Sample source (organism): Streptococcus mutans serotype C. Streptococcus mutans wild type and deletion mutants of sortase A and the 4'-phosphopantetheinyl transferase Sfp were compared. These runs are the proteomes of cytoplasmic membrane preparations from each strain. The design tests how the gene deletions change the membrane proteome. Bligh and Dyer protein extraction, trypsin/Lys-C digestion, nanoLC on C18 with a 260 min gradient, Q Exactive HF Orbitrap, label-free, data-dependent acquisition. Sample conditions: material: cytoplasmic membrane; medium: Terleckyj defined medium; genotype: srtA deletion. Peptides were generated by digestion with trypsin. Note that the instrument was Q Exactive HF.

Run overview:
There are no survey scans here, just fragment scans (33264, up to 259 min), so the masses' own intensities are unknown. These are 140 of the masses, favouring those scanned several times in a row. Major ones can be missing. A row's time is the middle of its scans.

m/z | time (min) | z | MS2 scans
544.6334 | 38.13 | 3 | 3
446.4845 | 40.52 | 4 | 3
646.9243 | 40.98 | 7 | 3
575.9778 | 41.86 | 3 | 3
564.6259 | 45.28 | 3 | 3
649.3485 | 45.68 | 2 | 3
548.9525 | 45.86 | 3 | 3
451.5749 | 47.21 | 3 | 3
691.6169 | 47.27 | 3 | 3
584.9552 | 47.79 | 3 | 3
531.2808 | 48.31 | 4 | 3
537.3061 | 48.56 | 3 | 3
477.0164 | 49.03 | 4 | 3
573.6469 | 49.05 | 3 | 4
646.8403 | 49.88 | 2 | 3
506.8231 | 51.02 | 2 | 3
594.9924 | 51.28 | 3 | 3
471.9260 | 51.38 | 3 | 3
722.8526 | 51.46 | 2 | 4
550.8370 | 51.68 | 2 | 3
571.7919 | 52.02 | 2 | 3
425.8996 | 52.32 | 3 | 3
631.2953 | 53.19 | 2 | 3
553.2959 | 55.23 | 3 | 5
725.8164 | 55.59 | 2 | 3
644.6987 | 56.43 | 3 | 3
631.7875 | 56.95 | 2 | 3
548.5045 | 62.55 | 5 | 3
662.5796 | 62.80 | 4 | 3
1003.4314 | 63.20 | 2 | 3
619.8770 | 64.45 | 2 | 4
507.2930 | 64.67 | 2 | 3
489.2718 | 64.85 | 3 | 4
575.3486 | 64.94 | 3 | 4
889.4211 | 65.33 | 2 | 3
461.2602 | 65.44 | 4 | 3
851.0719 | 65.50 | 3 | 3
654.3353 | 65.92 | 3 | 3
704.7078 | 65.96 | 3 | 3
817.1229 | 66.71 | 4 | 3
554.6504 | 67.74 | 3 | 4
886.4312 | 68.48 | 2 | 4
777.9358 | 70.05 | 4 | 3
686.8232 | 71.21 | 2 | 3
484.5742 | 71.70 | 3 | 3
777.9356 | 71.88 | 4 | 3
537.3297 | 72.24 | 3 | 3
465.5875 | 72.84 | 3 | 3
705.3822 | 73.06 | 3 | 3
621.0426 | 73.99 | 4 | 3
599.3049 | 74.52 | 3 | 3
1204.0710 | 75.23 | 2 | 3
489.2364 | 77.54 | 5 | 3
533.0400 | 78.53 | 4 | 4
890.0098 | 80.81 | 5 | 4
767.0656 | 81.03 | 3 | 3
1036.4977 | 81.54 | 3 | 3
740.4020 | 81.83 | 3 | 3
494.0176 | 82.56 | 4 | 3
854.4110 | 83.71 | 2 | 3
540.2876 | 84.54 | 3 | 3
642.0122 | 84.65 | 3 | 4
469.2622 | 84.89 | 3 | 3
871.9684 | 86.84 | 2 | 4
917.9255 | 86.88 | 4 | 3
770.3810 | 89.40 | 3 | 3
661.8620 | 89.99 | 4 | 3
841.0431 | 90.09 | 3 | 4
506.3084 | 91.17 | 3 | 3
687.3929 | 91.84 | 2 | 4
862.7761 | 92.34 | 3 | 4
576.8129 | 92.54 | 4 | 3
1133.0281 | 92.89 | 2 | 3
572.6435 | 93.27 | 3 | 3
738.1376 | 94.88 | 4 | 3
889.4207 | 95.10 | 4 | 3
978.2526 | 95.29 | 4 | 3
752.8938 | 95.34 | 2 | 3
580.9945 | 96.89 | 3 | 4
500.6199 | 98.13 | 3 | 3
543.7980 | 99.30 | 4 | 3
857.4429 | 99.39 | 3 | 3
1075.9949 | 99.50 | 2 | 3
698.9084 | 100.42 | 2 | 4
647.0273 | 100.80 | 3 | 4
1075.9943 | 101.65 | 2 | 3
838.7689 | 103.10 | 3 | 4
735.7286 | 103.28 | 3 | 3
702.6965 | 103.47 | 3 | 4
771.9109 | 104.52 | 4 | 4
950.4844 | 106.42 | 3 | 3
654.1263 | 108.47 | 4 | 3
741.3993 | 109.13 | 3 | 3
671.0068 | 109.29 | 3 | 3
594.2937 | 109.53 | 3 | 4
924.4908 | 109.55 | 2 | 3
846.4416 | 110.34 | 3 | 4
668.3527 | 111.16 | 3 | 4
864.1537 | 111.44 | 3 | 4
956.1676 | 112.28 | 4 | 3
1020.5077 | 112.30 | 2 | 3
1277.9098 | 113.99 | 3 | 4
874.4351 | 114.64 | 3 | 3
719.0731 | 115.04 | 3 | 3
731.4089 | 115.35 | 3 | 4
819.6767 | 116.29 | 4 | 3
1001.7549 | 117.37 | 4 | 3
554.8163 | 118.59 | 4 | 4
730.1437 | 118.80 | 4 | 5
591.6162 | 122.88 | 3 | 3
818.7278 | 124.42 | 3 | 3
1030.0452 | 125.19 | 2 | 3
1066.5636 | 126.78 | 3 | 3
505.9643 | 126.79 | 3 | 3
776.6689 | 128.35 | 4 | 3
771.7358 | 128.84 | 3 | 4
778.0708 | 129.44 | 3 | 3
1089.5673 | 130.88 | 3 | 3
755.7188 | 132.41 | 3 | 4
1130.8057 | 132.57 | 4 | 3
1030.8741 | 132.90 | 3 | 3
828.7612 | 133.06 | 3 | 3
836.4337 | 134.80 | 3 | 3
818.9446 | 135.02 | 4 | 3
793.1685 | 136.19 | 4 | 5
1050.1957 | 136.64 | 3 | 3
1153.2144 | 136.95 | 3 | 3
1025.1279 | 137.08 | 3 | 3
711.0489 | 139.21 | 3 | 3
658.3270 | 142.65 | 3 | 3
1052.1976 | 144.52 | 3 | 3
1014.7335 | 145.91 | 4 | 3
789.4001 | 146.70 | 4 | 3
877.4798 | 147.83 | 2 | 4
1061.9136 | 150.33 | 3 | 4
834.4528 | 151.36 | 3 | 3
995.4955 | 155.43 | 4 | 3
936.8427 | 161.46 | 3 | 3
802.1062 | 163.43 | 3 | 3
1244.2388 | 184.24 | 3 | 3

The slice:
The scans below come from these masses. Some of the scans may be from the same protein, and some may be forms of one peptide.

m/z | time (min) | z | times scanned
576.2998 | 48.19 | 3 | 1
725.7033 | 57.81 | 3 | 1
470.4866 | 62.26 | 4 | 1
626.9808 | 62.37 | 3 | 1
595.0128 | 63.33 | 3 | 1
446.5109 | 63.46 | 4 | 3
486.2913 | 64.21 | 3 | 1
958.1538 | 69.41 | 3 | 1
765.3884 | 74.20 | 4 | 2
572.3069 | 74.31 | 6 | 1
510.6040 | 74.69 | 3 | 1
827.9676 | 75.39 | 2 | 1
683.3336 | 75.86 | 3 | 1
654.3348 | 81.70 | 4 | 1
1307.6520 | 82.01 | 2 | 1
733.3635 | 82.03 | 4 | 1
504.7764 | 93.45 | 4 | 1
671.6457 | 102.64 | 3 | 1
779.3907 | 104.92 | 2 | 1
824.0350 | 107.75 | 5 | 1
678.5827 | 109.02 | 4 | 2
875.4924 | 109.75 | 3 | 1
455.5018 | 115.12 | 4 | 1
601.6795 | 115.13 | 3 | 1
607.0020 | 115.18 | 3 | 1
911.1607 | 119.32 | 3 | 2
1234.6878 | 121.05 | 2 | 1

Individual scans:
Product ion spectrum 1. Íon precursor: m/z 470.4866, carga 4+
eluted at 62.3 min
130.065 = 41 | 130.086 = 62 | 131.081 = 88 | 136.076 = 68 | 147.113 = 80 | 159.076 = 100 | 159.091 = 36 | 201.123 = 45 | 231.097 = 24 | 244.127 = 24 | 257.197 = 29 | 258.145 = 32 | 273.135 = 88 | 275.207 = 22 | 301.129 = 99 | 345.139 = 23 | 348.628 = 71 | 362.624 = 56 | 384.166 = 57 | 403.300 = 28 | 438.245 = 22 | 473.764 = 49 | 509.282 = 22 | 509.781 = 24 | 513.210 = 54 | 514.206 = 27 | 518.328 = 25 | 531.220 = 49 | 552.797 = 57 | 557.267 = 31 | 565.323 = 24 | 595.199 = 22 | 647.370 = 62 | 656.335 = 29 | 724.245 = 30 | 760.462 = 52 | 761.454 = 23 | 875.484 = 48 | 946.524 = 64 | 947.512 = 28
Candidates:
- NWTEIMSAADIEDKKK (very high)
Annotation: y1 147.113, y2 275.207, y3 403.300, y4 518.328, y5 647.370, y6 760.462, y7 875.484, y7^2 438.245, y8 946.524, y8^2 473.764, y9^2 509.282, y10^2 552.797, b2 301.129, b4 531.220, y1-NH3 130.086, y2-H2O 257.197, b3-H2O 384.166, b4-H2O 513.210, a2 273.135, internal-SA-CO 131.081, internal-SA 159.076, internal-TE 231.097, internal-DK 244.127, internal-SAAD 345.139, imm(W) 159.091, y9^2 M+1 509.781

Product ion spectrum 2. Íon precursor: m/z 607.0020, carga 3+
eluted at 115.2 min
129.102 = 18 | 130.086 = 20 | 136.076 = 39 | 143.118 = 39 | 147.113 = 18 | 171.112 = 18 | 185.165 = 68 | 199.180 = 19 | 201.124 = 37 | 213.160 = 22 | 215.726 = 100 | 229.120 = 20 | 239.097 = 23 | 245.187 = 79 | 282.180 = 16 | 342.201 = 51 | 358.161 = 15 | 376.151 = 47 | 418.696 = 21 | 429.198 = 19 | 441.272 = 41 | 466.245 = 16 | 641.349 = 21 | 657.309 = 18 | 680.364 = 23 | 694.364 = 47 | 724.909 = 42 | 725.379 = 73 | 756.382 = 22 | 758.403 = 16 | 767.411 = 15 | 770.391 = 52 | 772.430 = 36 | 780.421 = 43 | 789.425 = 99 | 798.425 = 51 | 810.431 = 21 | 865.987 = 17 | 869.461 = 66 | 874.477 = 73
Candidates: no confident match

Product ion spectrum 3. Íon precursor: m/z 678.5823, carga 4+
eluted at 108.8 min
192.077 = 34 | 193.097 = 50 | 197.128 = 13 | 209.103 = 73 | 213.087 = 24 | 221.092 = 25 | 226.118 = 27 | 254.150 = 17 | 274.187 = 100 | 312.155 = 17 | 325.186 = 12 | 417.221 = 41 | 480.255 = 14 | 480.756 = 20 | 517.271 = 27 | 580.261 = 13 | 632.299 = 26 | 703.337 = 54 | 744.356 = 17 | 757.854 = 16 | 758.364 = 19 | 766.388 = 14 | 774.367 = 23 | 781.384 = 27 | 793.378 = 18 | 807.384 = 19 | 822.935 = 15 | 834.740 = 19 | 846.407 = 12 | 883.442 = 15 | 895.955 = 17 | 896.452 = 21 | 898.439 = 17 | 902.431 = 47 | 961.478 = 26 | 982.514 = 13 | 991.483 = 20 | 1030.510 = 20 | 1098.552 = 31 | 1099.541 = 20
Candidates: unidentified

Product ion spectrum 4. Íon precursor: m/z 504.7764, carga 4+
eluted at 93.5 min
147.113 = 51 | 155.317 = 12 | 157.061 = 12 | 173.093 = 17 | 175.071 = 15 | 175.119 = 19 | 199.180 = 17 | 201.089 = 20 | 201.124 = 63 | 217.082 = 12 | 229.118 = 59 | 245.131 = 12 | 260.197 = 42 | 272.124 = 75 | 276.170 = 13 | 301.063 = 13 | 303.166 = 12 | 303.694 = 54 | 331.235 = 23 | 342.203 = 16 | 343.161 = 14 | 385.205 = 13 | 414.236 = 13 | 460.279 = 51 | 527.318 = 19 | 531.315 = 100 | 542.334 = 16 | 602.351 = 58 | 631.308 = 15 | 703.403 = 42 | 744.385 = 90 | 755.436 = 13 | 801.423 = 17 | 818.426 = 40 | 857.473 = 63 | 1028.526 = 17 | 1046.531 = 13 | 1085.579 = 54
Candidates:
- SSGVKDGIIIDIDTAAEAIK (very high)
Annotation: y1 147.113, y2 260.197, y3 331.235, y4 460.279, y5 531.315, y6 602.351, y7 703.403, y8 818.426, y10 1046.531, b2 175.071, b7 631.308, b8 744.385, b9 857.473, b11 1085.579, y10-H2O 1028.526, b2-H2O 157.061, internal-TA 173.093, internal-AE 201.089, internal-ID-CO 201.124, internal-DT 217.082, internal-ID 229.118, internal-AAE 272.124, internal-IID 342.203, internal-AAEA 343.161, internal-KDGI 414.236

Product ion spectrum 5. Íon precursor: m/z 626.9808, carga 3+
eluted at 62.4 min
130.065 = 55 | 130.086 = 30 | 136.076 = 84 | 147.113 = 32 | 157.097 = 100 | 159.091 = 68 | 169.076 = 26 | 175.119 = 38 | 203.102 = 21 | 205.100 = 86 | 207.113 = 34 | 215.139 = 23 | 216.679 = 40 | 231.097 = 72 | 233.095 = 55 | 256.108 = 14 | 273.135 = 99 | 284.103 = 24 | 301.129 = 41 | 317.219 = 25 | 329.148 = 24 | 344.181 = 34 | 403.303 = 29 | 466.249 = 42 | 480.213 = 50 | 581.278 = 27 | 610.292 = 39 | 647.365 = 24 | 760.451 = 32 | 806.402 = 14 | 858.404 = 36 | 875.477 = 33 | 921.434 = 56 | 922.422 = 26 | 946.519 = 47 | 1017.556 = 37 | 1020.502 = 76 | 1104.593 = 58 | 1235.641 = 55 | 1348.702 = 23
The same neutral mass as scan 1, in a different charge state and at about the same time. Recurring here: that scan's b2, y1, y3, y5, y6, y7 and y8.
Candidates:
- NWTEIMSAADIEDKKK (very high)
Annotation: y1 147.113, y3 403.303, y5 647.365, y6 760.451, y7 875.477, y8 946.519, y9 1017.556, y10 1104.593, y11 1235.641, y12 1348.702, b2 301.129, y1-NH3 130.086, b2-NH3 284.103, b15-NH3^2 858.404, a2 273.135, internal-TEI 344.181, imm(W) 159.091

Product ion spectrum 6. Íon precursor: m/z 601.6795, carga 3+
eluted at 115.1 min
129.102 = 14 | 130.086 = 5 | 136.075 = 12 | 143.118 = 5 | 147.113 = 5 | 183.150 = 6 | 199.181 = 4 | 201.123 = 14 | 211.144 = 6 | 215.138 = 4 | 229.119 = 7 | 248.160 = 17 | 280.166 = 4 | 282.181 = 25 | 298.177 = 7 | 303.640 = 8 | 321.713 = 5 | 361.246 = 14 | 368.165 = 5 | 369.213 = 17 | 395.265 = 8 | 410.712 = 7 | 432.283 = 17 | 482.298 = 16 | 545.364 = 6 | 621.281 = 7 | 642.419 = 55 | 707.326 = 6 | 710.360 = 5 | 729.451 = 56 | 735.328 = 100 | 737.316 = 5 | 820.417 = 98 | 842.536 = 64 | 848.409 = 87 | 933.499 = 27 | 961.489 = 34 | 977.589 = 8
Candidates:
- AGIEVENIIISPLALTK plus a sodium ion in place of a proton (+21.982 Da), site not determined (high)
Annotation: y1 147.113, y2 248.160, y3 361.246, y4 432.283, y5 545.364, y6 642.419, y6^2 321.713, y7 729.451, y8 842.536, b6 621.281, b7 735.328, b8 848.409, b9 961.489, y1-H2O 129.102, y1-NH3 130.086, a8 820.417, a9 933.499, internal-PL-CO 183.150, internal-IS 201.123, internal-PL 211.144, internal-LT 215.138, internal-VE 229.119, internal-ISP-H2O 280.166, internal-PLA 282.181, internal-ISP 298.177, internal-SPLA 369.213, internal-PLAL 395.265

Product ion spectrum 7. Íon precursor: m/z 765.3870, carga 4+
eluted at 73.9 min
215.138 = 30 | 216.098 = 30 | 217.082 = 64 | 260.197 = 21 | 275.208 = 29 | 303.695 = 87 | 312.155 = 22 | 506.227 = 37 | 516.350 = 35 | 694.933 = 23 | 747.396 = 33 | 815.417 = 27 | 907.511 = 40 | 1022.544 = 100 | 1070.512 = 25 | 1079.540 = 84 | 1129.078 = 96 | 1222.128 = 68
Candidates:
- ASQSEISVVNQEHEQEIKDYIDQIKK (high)
Annotation: y2 275.208, y4 516.350, y8 1022.544, y17^2 1079.540, y18^2 1129.078, y20^2 1222.128, internal-SQ 216.098, internal-SE 217.082

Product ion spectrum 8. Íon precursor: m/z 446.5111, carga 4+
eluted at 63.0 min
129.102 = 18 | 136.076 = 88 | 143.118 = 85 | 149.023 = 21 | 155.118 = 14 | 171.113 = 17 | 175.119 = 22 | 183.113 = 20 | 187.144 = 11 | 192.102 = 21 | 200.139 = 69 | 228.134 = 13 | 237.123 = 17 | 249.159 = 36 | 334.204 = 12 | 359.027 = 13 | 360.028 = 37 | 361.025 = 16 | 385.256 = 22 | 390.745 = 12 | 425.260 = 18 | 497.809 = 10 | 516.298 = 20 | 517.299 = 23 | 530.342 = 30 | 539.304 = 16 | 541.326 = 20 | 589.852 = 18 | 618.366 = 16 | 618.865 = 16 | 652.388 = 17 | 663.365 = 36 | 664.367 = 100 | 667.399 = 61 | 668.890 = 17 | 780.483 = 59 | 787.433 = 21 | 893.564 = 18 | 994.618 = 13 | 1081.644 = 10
Candidates:
- GLIYTGPSTILHNLRK (very high)
Annotation: y4 530.342, y5 667.399, y5^2 334.204, y6 780.483, y6^2 390.745, y7 893.564, y8 994.618, y8^2 497.809, y9 1081.644, y9^2 541.326, y10^2 589.852, y11^2 618.366, y12^2 668.890, b2 171.113, y1-H2O 129.102, y3-NH3^2 200.139, a2 143.118, internal-NL 228.134, imm(Y) 136.076, y11^2 M+1 618.865

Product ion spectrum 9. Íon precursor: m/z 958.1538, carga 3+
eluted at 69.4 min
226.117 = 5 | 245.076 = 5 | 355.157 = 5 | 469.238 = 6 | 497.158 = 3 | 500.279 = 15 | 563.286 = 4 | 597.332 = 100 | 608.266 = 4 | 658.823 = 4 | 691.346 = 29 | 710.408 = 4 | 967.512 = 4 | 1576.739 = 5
Candidates:
- TRSFAQPQESTTLESQLEQLPPQQK selected as M+1 (high)
Annotation: y4 500.279, y5 597.332, y6 710.408, y8 967.512, b5 563.286, b6 691.346, b14 1576.739, b12-H2O^2 658.823, internal-QP 226.117, internal-PQE 355.157

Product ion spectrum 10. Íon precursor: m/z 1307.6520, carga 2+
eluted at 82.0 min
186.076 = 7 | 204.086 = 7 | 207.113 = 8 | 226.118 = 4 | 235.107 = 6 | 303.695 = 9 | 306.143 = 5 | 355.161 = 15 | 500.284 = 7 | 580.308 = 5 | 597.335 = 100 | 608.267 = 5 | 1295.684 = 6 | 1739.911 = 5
Candidates:
- SFAQPQESTTLESQLEQLPPQQK (high)
Annotation: y4 500.284, y5 597.335, y11 1295.684, y15 1739.911, b2 235.107, b3 306.143, y5-NH3 580.308, a2 207.113, internal-QP 226.118, internal-PQE 355.161

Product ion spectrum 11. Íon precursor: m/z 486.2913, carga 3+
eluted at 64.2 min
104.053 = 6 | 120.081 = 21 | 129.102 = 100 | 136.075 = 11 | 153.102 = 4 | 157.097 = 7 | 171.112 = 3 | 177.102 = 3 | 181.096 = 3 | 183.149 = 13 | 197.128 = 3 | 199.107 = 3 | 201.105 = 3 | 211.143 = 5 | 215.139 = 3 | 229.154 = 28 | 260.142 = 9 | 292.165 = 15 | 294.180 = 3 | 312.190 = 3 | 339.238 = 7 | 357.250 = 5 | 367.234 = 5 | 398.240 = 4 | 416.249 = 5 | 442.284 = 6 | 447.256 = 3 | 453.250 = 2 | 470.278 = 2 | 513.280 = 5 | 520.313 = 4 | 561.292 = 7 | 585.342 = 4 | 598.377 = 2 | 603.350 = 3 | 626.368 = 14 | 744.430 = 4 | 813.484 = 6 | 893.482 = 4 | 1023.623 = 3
Candidates:
- GVMKPIPTLYKPL (very high)
Annotation: y2 229.154, y3 357.250, y4 520.313, y7^2 416.249, b2 157.097, b5 513.280, b6 626.368, y2-H2O 211.143, y3-H2O 339.238, y7-H2O 813.484, y9-H2O 1023.623, a2 129.102, a3 260.142, a6 598.377, internal-PT-CO 171.112, internal-PT-H2O 181.096, internal-TL-H2O 197.128, internal-PT 199.107, internal-TL 215.139, internal-YK 292.165, internal-IPT-H2O 294.180, internal-IPT 312.190, internal-MKPI 470.278, internal-PTLYK 603.350, imm(M) 104.053, imm(Y) 136.075

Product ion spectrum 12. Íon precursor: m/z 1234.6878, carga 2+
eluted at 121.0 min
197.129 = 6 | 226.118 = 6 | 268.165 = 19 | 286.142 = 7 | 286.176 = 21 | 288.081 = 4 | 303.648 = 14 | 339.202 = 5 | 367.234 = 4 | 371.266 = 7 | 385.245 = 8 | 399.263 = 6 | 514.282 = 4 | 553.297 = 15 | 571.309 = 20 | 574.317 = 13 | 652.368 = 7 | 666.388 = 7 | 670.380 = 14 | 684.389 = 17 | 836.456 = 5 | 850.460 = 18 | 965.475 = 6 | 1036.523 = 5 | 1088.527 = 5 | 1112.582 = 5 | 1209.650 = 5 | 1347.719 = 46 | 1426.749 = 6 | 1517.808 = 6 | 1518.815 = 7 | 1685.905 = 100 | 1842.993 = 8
Candidates:
- LTAIVEGVPAGLPLTADYINAELK (high)
Annotation: y5 574.317, y7 850.460, y8 965.475, y9 1036.523, y12 1347.719, y14 1517.808, y16 1685.905, b3 286.176, b4 399.263, b7 684.389, y6-NH3 670.380, b2-H2O 197.129, b3-H2O 268.165, b7-H2O 666.388, a4 371.266, internal-PAG 226.118, internal-PAGL 339.202, internal-TAIV 385.245, y14 M+1 1518.815

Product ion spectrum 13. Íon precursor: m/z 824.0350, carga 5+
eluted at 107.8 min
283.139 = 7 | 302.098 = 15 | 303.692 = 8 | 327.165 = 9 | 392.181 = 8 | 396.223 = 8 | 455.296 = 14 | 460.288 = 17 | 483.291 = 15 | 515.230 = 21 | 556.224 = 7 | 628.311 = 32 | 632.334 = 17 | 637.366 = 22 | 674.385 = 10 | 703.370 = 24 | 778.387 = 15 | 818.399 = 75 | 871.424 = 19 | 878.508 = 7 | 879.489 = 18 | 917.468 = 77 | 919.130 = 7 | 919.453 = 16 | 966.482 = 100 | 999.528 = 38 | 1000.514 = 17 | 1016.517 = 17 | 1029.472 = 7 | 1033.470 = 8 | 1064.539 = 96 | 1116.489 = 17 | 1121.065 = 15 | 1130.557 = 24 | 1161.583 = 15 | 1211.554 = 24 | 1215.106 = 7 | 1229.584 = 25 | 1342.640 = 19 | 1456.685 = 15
Candidates:
- VNVGLPANLLQIEPTQGMIPVPSESKEIKDEDVDSVVR (high)
Annotation: y4 460.288, y6 674.385, y9 1033.470, y10 1161.583, y17^2 966.482, y19^2 1064.539, y20^2 1121.065, y22^2 1215.106, y25^3 919.130, b5 483.291, b9 878.508, a5 455.296, internal-PAN 283.139, internal-PTQ 327.165, internal-LPAN 396.223, internal-PTQGM 515.230, internal-PTQGMI 628.311, internal-PANLLQ 637.366
Further peaks fit a co-eluting peptide: DYLLSNHADSILNVVDATNLER (3+), giving b3 392.181, y5 632.334, y6 703.370, y7 818.399, y8 917.468, b10 1116.489, b11 1229.584

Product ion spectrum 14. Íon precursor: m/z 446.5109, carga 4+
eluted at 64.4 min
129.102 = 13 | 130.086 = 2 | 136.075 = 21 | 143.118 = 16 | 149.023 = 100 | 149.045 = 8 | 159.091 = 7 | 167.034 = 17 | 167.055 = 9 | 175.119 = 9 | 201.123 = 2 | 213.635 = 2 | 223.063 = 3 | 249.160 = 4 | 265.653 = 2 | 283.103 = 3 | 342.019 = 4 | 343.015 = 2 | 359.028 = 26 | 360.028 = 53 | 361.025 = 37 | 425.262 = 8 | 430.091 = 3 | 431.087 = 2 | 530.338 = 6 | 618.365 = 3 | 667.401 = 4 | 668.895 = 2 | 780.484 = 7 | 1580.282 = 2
The same precursor as scan 8. Recurring here: that scan's y4, y5, y6, y11^2 and y12^2.
Candidates:
- GLIYTGPSTILHNLRK (high)
Annotation: y4 530.338, y5 667.401, y6 780.484, y11^2 618.365, y12^2 668.895, y1-H2O 129.102, y1-NH3 130.086, a2 143.118, imm(Y) 136.075

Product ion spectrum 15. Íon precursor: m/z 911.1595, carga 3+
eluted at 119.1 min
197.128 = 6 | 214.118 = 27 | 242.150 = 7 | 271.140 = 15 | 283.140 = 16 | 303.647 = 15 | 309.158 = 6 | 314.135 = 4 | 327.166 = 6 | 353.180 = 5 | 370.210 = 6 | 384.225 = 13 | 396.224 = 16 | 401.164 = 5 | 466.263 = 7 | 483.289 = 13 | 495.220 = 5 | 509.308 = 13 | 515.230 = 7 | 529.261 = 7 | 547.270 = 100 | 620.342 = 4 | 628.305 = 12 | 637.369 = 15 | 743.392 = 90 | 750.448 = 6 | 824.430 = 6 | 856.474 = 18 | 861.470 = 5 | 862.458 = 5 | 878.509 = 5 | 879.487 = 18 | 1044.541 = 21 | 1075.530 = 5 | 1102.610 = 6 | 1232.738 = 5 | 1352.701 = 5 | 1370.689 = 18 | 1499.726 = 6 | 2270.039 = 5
Candidates:
- VNVGLPANLLQIEPTQGMIPVPSESK (high)
Annotation: y5 547.270, y7 743.392, y8 856.474, y10 1044.541, y13 1370.689, y14 1499.726, b2 214.118, b4 370.210, b5 483.289, b9 878.509, b12 1232.738, y5-H2O 529.261, y13-H2O 1352.701, b4-NH3 353.180, b5-NH3 466.263, b9-NH3 861.470, b11-NH3 1102.610, internal-PV 197.128, internal-LQ 242.150, internal-NVG 271.140, internal-PAN 283.140, internal-PTQ-H2O 309.158, internal-PSE 314.135, internal-PTQ 327.166, internal-NVGL 384.225, internal-LPAN 396.224, internal-PSES 401.164, internal-PANLL 509.308, internal-PTQGM 515.230, internal-PANLLQ 637.369

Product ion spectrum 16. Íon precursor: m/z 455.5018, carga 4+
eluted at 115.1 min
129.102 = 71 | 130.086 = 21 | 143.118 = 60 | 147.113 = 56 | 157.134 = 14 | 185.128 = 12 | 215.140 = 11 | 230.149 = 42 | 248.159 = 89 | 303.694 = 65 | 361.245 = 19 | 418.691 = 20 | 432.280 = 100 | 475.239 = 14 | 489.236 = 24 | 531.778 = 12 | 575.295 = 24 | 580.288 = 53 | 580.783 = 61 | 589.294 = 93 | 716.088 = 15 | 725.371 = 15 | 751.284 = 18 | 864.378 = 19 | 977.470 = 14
Candidates:
- AGIEVENIIISPLALTK + a calcium ion in place of two protons (+37.947 Da) (site open) (low)
Annotation: y1 147.113, y2 248.159, y3 361.245, y4 432.280, b7 751.284, b8 864.378, b9 977.470, y1-H2O 129.102, y1-NH3 130.086, y2-H2O 230.149, internal-LA-CO 157.134, internal-LA 185.128, internal-LT 215.140

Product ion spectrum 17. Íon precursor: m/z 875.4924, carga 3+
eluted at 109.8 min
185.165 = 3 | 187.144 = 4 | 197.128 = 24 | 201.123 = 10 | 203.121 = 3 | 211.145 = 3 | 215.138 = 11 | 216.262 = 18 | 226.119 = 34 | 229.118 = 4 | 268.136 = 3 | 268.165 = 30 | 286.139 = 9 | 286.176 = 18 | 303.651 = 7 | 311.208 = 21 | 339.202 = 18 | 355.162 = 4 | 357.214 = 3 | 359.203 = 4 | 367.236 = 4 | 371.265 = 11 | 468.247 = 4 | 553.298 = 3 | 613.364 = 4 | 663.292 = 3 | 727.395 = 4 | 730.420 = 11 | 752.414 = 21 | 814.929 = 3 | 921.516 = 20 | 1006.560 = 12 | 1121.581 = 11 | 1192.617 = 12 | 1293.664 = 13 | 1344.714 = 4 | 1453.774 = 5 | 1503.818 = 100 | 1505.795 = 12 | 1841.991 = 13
Relative to scan 12, this peptide measures about 156.09 Da heavier. Shared peaks include scan 12's b3. Moved by the same mass: scan 12's y5 to 730.420 (y6 here), y7 to 1006.560 (y8 here), y8 to 1121.581 (y9 here), y9 to 1192.617 (y10 here), y12 to 1503.818 (y13 here).
Candidates:
- LTAIVEGVPAGLPLTADYINAELKR (high)
Annotation: y6 730.420, y8 1006.560, y9 1121.581, y10 1192.617, y11 1293.664, y13 1503.818, y13^2 752.414, y17 1841.991, y17^2 921.516, b2 215.138, b3 286.176, b2-H2O 197.128, b3-H2O 268.165, a2 187.144, internal-VE-CO 201.123, internal-LP 211.145, internal-PAG 226.119, internal-VE 229.118, internal-VEG 286.139, internal-PAGL 339.202

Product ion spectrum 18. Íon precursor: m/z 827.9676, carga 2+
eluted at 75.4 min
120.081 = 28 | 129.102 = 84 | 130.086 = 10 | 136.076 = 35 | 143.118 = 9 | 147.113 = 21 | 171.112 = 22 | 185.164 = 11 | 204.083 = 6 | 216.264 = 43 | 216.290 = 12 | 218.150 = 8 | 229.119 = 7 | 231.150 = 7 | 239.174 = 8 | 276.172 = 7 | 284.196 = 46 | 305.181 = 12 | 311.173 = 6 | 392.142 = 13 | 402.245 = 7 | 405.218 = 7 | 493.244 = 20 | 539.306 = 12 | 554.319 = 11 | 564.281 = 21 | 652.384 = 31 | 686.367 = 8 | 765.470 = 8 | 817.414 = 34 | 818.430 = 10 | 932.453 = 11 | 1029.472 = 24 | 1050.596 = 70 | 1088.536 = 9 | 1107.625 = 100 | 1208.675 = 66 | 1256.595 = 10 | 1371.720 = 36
Compared with scan 14, this peptide measures about 128.09 Da lighter. Shifted by that mass, divided by the ion's charge: that scan's y4 to 402.245 (y3 here), y5 to 539.306 (y4 here), y6 to 652.384 (y5 here), y11^2 to 554.319 (y10^2 here).
Candidates:
- GLIYTGPSTILHNLR (very high)
Annotation: y3 402.245, y4 539.306, y5 652.384, y6 765.470, y9 1050.596, y10 1107.625, y10^2 554.319, y11 1208.675, y12 1371.720, y12^2 686.367, b2 171.112, b3 284.196, a2 143.118, imm(Y) 136.076

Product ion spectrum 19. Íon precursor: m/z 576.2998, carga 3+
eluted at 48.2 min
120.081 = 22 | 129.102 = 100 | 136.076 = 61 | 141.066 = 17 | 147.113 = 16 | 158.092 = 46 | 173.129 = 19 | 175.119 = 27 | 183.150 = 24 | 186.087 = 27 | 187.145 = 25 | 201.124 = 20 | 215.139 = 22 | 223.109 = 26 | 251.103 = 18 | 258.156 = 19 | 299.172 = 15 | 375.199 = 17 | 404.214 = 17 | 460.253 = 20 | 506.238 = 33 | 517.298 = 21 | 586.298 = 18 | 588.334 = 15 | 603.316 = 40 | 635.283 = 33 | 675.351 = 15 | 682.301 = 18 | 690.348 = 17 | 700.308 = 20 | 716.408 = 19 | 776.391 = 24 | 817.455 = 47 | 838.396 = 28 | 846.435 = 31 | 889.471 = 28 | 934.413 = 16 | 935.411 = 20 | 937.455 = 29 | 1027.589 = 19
Candidates:
- HGLTM[Oxidation]GSPITLNVTNR (high)
Annotation: y1 175.119, y5 603.316, y6 716.408, y7 817.455, y9 1027.589, b7 700.308, y1-NH3 158.092, y5-NH3 586.298, b7-H2O 682.301

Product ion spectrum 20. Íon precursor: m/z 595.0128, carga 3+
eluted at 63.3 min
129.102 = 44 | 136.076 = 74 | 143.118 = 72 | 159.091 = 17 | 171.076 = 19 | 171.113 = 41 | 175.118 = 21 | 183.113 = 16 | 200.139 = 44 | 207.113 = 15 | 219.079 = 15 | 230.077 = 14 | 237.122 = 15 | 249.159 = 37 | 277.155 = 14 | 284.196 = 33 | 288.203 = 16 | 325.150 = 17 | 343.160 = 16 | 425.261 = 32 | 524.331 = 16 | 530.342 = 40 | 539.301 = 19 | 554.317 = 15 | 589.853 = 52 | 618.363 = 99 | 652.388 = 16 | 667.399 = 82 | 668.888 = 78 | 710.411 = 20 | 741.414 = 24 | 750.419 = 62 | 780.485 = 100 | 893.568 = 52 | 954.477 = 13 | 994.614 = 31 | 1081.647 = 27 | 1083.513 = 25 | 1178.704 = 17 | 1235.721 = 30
Same neutral mass as scan 8, at another charge and at about the same time. Shared peaks include that scan's y5, y6, y7, y8, y9, y10^2, y11^2 and y12^2.
Candidates:
- GLIYTGPSTILHNLRK (very high)
Annotation: y4 530.342, y5 667.399, y6 780.485, y7 893.568, y8 994.614, y9 1081.647, y10 1178.704, y10^2 589.853, y11 1235.721, y11^2 618.363, y12^2 668.888, y13^2 750.419, b2 171.113, b3 284.196, y1-H2O 129.102, y3-NH3^2 200.139, y13-H2O^2 741.414, a2 143.118, internal-IY-CO 249.159, internal-IY 277.155, internal-TGPS 343.160, imm(Y) 136.076

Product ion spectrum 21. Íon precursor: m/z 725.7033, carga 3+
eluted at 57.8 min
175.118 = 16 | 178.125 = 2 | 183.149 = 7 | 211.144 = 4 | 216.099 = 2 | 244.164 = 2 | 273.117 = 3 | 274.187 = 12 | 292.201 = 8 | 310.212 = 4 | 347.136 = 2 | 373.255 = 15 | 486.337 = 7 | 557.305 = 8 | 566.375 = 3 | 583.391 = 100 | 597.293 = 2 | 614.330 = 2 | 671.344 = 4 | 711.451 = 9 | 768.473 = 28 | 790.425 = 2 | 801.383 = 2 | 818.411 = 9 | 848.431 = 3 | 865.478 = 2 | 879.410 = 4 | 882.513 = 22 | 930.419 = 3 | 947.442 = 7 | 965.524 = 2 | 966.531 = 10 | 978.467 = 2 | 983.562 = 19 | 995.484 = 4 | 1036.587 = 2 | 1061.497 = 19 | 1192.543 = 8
Candidates:
- KSNNLGGFEGGMTNGQPIVVR (very high)
Annotation: y1 175.118, y2 274.187, y3 373.255, y4 486.337, y5 583.391, y5^2 292.201, y6 711.451, y7 768.473, y8 882.513, y9 983.562, b5 557.305, b6 614.330, b7 671.344, b8 818.411, b9 947.442, b11 1061.497, b12 1192.543, y8-NH3 865.478, y9-NH3 966.531, b6-NH3 597.293, b8-NH3 801.383, b9-NH3 930.419, internal-PI-CO 183.149, internal-PI 211.144, internal-TN 216.099, internal-TNG 273.117, internal-PIV 310.212, internal-MTN 347.136

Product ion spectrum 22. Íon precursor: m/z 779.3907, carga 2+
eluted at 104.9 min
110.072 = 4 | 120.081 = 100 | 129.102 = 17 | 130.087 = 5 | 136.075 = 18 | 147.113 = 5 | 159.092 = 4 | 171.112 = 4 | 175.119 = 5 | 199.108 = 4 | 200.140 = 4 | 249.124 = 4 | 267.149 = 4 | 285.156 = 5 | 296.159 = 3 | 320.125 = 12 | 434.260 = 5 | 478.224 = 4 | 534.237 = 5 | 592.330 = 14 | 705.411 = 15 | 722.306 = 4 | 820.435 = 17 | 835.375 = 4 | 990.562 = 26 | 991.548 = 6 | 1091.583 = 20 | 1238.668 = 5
Candidates:
- DGFFTGLDIGTSSIK (very high)
Annotation: y1 147.113, y4 434.260, y6 592.330, y7 705.411, y8 820.435, y10 990.562, y11 1091.583, y12 1238.668, b3 320.125, y1-H2O 129.102, y1-NH3 130.087, b8-H2O 835.375, internal-GL 171.112, internal-FT 249.124, imm(F) 120.081

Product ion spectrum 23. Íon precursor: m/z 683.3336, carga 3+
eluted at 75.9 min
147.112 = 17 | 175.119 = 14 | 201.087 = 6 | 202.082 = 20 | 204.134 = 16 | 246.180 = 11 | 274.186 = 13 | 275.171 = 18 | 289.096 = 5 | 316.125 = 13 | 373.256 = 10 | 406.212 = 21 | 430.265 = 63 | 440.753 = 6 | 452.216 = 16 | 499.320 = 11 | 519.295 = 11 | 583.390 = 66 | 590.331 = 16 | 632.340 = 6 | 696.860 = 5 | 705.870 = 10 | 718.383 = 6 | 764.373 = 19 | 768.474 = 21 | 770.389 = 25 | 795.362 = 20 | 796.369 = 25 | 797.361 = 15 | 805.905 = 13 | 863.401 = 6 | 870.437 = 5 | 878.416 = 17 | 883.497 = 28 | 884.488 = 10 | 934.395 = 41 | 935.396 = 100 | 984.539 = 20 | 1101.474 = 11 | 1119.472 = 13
Against scan 21, the neutral mass is about 127.11 Da lighter. The peaks in common include that scan's y1, y2, y3, y5 and y7.
Candidates:
- SNNLGGFEGGMTN[Deamidated]GQPIVVR (high)
Annotation: y1 175.119, y2 274.186, y3 373.256, y5 583.390, y7 768.474, y8 883.497, y9 984.539, b2 202.082, b3 316.125

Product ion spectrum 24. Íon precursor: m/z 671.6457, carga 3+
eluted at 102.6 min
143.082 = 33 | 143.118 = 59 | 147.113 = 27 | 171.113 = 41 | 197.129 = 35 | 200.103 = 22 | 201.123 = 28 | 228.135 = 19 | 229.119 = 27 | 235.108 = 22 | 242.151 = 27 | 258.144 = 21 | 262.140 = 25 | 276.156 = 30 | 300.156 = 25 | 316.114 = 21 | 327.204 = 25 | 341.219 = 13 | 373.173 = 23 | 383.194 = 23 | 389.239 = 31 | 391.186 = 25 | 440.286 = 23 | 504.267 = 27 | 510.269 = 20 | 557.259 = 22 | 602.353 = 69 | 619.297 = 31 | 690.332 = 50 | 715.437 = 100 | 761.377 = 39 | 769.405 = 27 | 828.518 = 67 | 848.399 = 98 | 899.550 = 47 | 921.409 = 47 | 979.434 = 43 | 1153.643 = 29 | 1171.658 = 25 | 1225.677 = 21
Candidates:
- DFKNWTEIMSAADIEDK (very high)
Annotation: y1 147.113, y2 262.140, y3 391.186, y4 504.267, y5 619.297, y6 690.332, y7 761.377, y8 848.399, y9 979.434, b7 921.409, y3-H2O 373.173, a2 235.108, internal-ADI 300.156

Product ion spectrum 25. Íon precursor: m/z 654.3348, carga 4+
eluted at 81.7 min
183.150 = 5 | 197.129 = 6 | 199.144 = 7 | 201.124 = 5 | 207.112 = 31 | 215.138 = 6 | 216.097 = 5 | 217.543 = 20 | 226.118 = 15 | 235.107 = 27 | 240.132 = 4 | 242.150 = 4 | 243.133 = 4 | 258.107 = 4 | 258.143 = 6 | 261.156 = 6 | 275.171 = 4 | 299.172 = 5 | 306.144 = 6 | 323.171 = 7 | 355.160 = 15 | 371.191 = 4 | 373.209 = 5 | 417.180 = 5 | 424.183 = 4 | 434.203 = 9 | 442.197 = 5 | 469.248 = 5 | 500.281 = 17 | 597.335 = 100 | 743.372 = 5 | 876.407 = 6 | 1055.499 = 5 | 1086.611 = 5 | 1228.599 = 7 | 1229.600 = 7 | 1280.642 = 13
Same neutral mass as scan 10, at another charge and at about the same time. Recurring here: that scan's b2, b3, y4 and y5.
Candidates:
- SFAQPQESTTLESQLEQLPPQQK (high)
Annotation: y2 275.171, y4 500.281, y5 597.335, y5^2 299.172, b2 235.107, b3 306.144, b4 434.203, y2-NH3 258.143, b4-NH3 417.180, a2 207.112, internal-TL-H2O 197.129, internal-TL 215.138, internal-SQ 216.097, internal-QP 226.118, internal-QL 242.150, internal-LE 243.133, internal-QE 258.107, internal-PPQ 323.171, internal-PQE 355.160, internal-QLE 371.191

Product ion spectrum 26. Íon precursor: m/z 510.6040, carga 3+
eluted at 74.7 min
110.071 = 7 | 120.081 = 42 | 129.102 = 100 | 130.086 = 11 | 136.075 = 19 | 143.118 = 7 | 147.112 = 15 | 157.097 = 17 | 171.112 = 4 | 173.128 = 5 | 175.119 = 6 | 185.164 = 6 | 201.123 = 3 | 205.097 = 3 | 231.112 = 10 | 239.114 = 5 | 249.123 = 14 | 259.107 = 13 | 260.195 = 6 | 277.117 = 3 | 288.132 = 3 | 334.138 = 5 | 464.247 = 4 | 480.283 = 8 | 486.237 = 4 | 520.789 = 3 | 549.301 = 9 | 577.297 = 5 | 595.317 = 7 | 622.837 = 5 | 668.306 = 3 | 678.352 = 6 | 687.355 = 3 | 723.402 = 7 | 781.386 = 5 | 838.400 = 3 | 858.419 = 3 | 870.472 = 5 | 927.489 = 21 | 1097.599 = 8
Candidates:
- GVEFGLGFKDGYLK (very high)
Annotation: y1 147.112, y2 260.195, y4 480.283, y6 723.402, y7 870.472, y8 927.489, y8^2 464.247, y9^2 520.789, y10 1097.599, y10^2 549.301, y11^2 622.837, y12^2 687.355, b2 157.097, y1-NH3 130.086, y5-H2O 577.297, y12-H2O^2 678.352, a2 129.102, internal-GL-CO 143.118, internal-GL 171.112, internal-FG 205.097, internal-EF-CO 249.123, internal-EF-H2O 259.107, internal-EF 277.117, internal-EFG 334.138, imm(F) 120.081, imm(Y) 136.075

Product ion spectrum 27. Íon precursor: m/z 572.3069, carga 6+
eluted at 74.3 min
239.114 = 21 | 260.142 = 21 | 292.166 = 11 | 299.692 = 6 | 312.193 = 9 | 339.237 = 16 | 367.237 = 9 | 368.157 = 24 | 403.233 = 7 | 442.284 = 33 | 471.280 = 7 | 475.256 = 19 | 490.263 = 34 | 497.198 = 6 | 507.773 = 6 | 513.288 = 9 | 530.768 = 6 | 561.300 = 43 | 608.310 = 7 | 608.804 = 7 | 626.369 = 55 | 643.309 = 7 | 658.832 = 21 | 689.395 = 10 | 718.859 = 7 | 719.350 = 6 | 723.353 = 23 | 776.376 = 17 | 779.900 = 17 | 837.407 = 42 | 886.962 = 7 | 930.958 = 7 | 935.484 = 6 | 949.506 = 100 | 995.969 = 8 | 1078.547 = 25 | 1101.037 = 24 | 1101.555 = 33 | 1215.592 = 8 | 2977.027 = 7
Candidates:
- GVMKPIPTLYKPLMSVDIETHEPYKASVER (very high)
Annotation: y3 403.233, y4 490.263, y5 561.300, y6 689.395, y8 949.506, y8^2 475.256, y9 1078.547, y10 1215.592, y10^2 608.310, y11^2 658.832, y12^2 723.353, y13^2 779.900, y14^2 837.407, y15^2 886.962, y17^2 995.969, y19^2 1101.037, b5 513.288, b6 626.369, y9-H2O^2 530.768, a3 260.142, internal-TH 239.114, internal-YK 292.166, internal-IPT 312.193, internal-KPI 339.237, internal-ETH 368.157, internal-ETHE 497.198, internal-PLMSVD 643.309

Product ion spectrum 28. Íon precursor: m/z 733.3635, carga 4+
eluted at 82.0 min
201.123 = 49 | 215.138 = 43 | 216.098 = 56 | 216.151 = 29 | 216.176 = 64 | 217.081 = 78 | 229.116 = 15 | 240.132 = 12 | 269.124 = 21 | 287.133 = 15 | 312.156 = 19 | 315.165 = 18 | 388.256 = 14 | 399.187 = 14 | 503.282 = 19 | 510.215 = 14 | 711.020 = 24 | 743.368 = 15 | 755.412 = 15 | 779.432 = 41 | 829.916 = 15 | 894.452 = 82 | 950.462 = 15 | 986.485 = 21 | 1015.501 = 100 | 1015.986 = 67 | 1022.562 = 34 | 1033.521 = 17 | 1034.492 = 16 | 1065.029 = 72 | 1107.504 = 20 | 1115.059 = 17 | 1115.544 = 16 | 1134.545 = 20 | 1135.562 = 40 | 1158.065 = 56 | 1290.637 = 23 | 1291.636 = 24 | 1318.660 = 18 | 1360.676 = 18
Relative to scan 7, this peptide measures about 128.09 Da lighter. Moved by the same mass, divided by the ion's charge: that scan's y4 to 388.256 (y3 here), y8 to 894.452 (y7 here), y18^2 to 1065.029 (y17^2 here).
Candidates:
- ASQSEISVVNQEHEQEIKDYIDQIK (high)
Annotation: y3 388.256, y4 503.282, y6 779.432, y7 894.452, y8 1022.562, y13^2 829.916, y17^2 1065.029, y18^3 743.368, b3 287.133, b10 1015.501, b20^2 1158.065, b3-H2O 269.124

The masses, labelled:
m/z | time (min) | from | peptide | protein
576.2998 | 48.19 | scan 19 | HGLTM[Oxidation]GSPITLNVTNR | aroC
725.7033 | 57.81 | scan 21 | KSNNLGGFEGGMTNGQPIVVR | aroC
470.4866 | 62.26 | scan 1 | NWTEIMSAADIEDKKK | aroC
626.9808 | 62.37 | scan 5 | NWTEIMSAADIEDKKK | aroC
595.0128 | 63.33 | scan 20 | GLIYTGPSTILHNLRK | ftsA
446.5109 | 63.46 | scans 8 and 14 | GLIYTGPSTILHNLRK | ftsA
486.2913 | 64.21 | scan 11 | GVMKPIPTLYKPL | aroC
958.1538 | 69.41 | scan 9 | TRSFAQPQESTTLESQLEQLPPQQK selected as M+1 | ftsA
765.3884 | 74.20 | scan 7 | ASQSEISVVNQEHEQEIKDYIDQIKK | aroC
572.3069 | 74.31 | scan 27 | GVMKPIPTLYKPLMSVDIETHEPYKASVER | aroC
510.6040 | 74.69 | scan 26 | GVEFGLGFKDGYLK | aroC
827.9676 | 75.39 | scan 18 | GLIYTGPSTILHNLR | ftsA
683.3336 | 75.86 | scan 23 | SNNLGGFEGGMTN[Deamidated]GQPIVVR | aroC
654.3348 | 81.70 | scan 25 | SFAQPQESTTLESQLEQLPPQQK | ftsA
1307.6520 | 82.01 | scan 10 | SFAQPQESTTLESQLEQLPPQQK | ftsA
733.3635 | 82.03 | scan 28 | ASQSEISVVNQEHEQEIKDYIDQIK | aroC
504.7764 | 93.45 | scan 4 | SSGVKDGIIIDIDTAAEAIK | ftsA
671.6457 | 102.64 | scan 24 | DFKNWTEIMSAADIEDK | aroC
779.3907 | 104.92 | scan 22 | DGFFTGLDIGTSSIK | ftsA
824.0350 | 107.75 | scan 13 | VNVGLPANLLQIEPTQGMIPVPSESKEIKDEDVDSVVR | ftsA
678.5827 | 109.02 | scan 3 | not assigned | -
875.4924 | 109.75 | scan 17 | LTAIVEGVPAGLPLTADYINAELKR | a variant or close relative of aroC
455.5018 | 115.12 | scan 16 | AGIEVENIIISPLALTK, carrying a calcium ion in place of two protons (+37.947 Da) at an undetermined site (only a guess) | ftsA, if the peptide is right
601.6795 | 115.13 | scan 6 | AGIEVENIIISPLALTK with a sodium ion in place of a proton (+21.982 Da); the site is not settled | ftsA
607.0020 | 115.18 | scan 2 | not assigned | -
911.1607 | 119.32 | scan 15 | VNVGLPANLLQIEPTQGMIPVPSESK | ftsA
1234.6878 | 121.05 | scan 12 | LTAIVEGVPAGLPLTADYINAELK | a variant or close relative of aroC

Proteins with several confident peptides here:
- Scans 1, 5, 7, 11, 12, 17, 19, 21, 23, 24, 26, 27 and 28: 12 peptides of Chorismate synthase (aroC, Q8DUW1) or of its close relatives.
- Scans 4, 6, 8, 9, 10, 13, 14, 15, 18, 20, 22 and 25: 9 peptides of Cell division protein FtsA (ftsA, A0AAX1JZP4). These scans cover residues 4-18, 39-58, 75-112, 156-171, 176-192 and 407-431 of its 453 residues. Scan 16 may belong here too.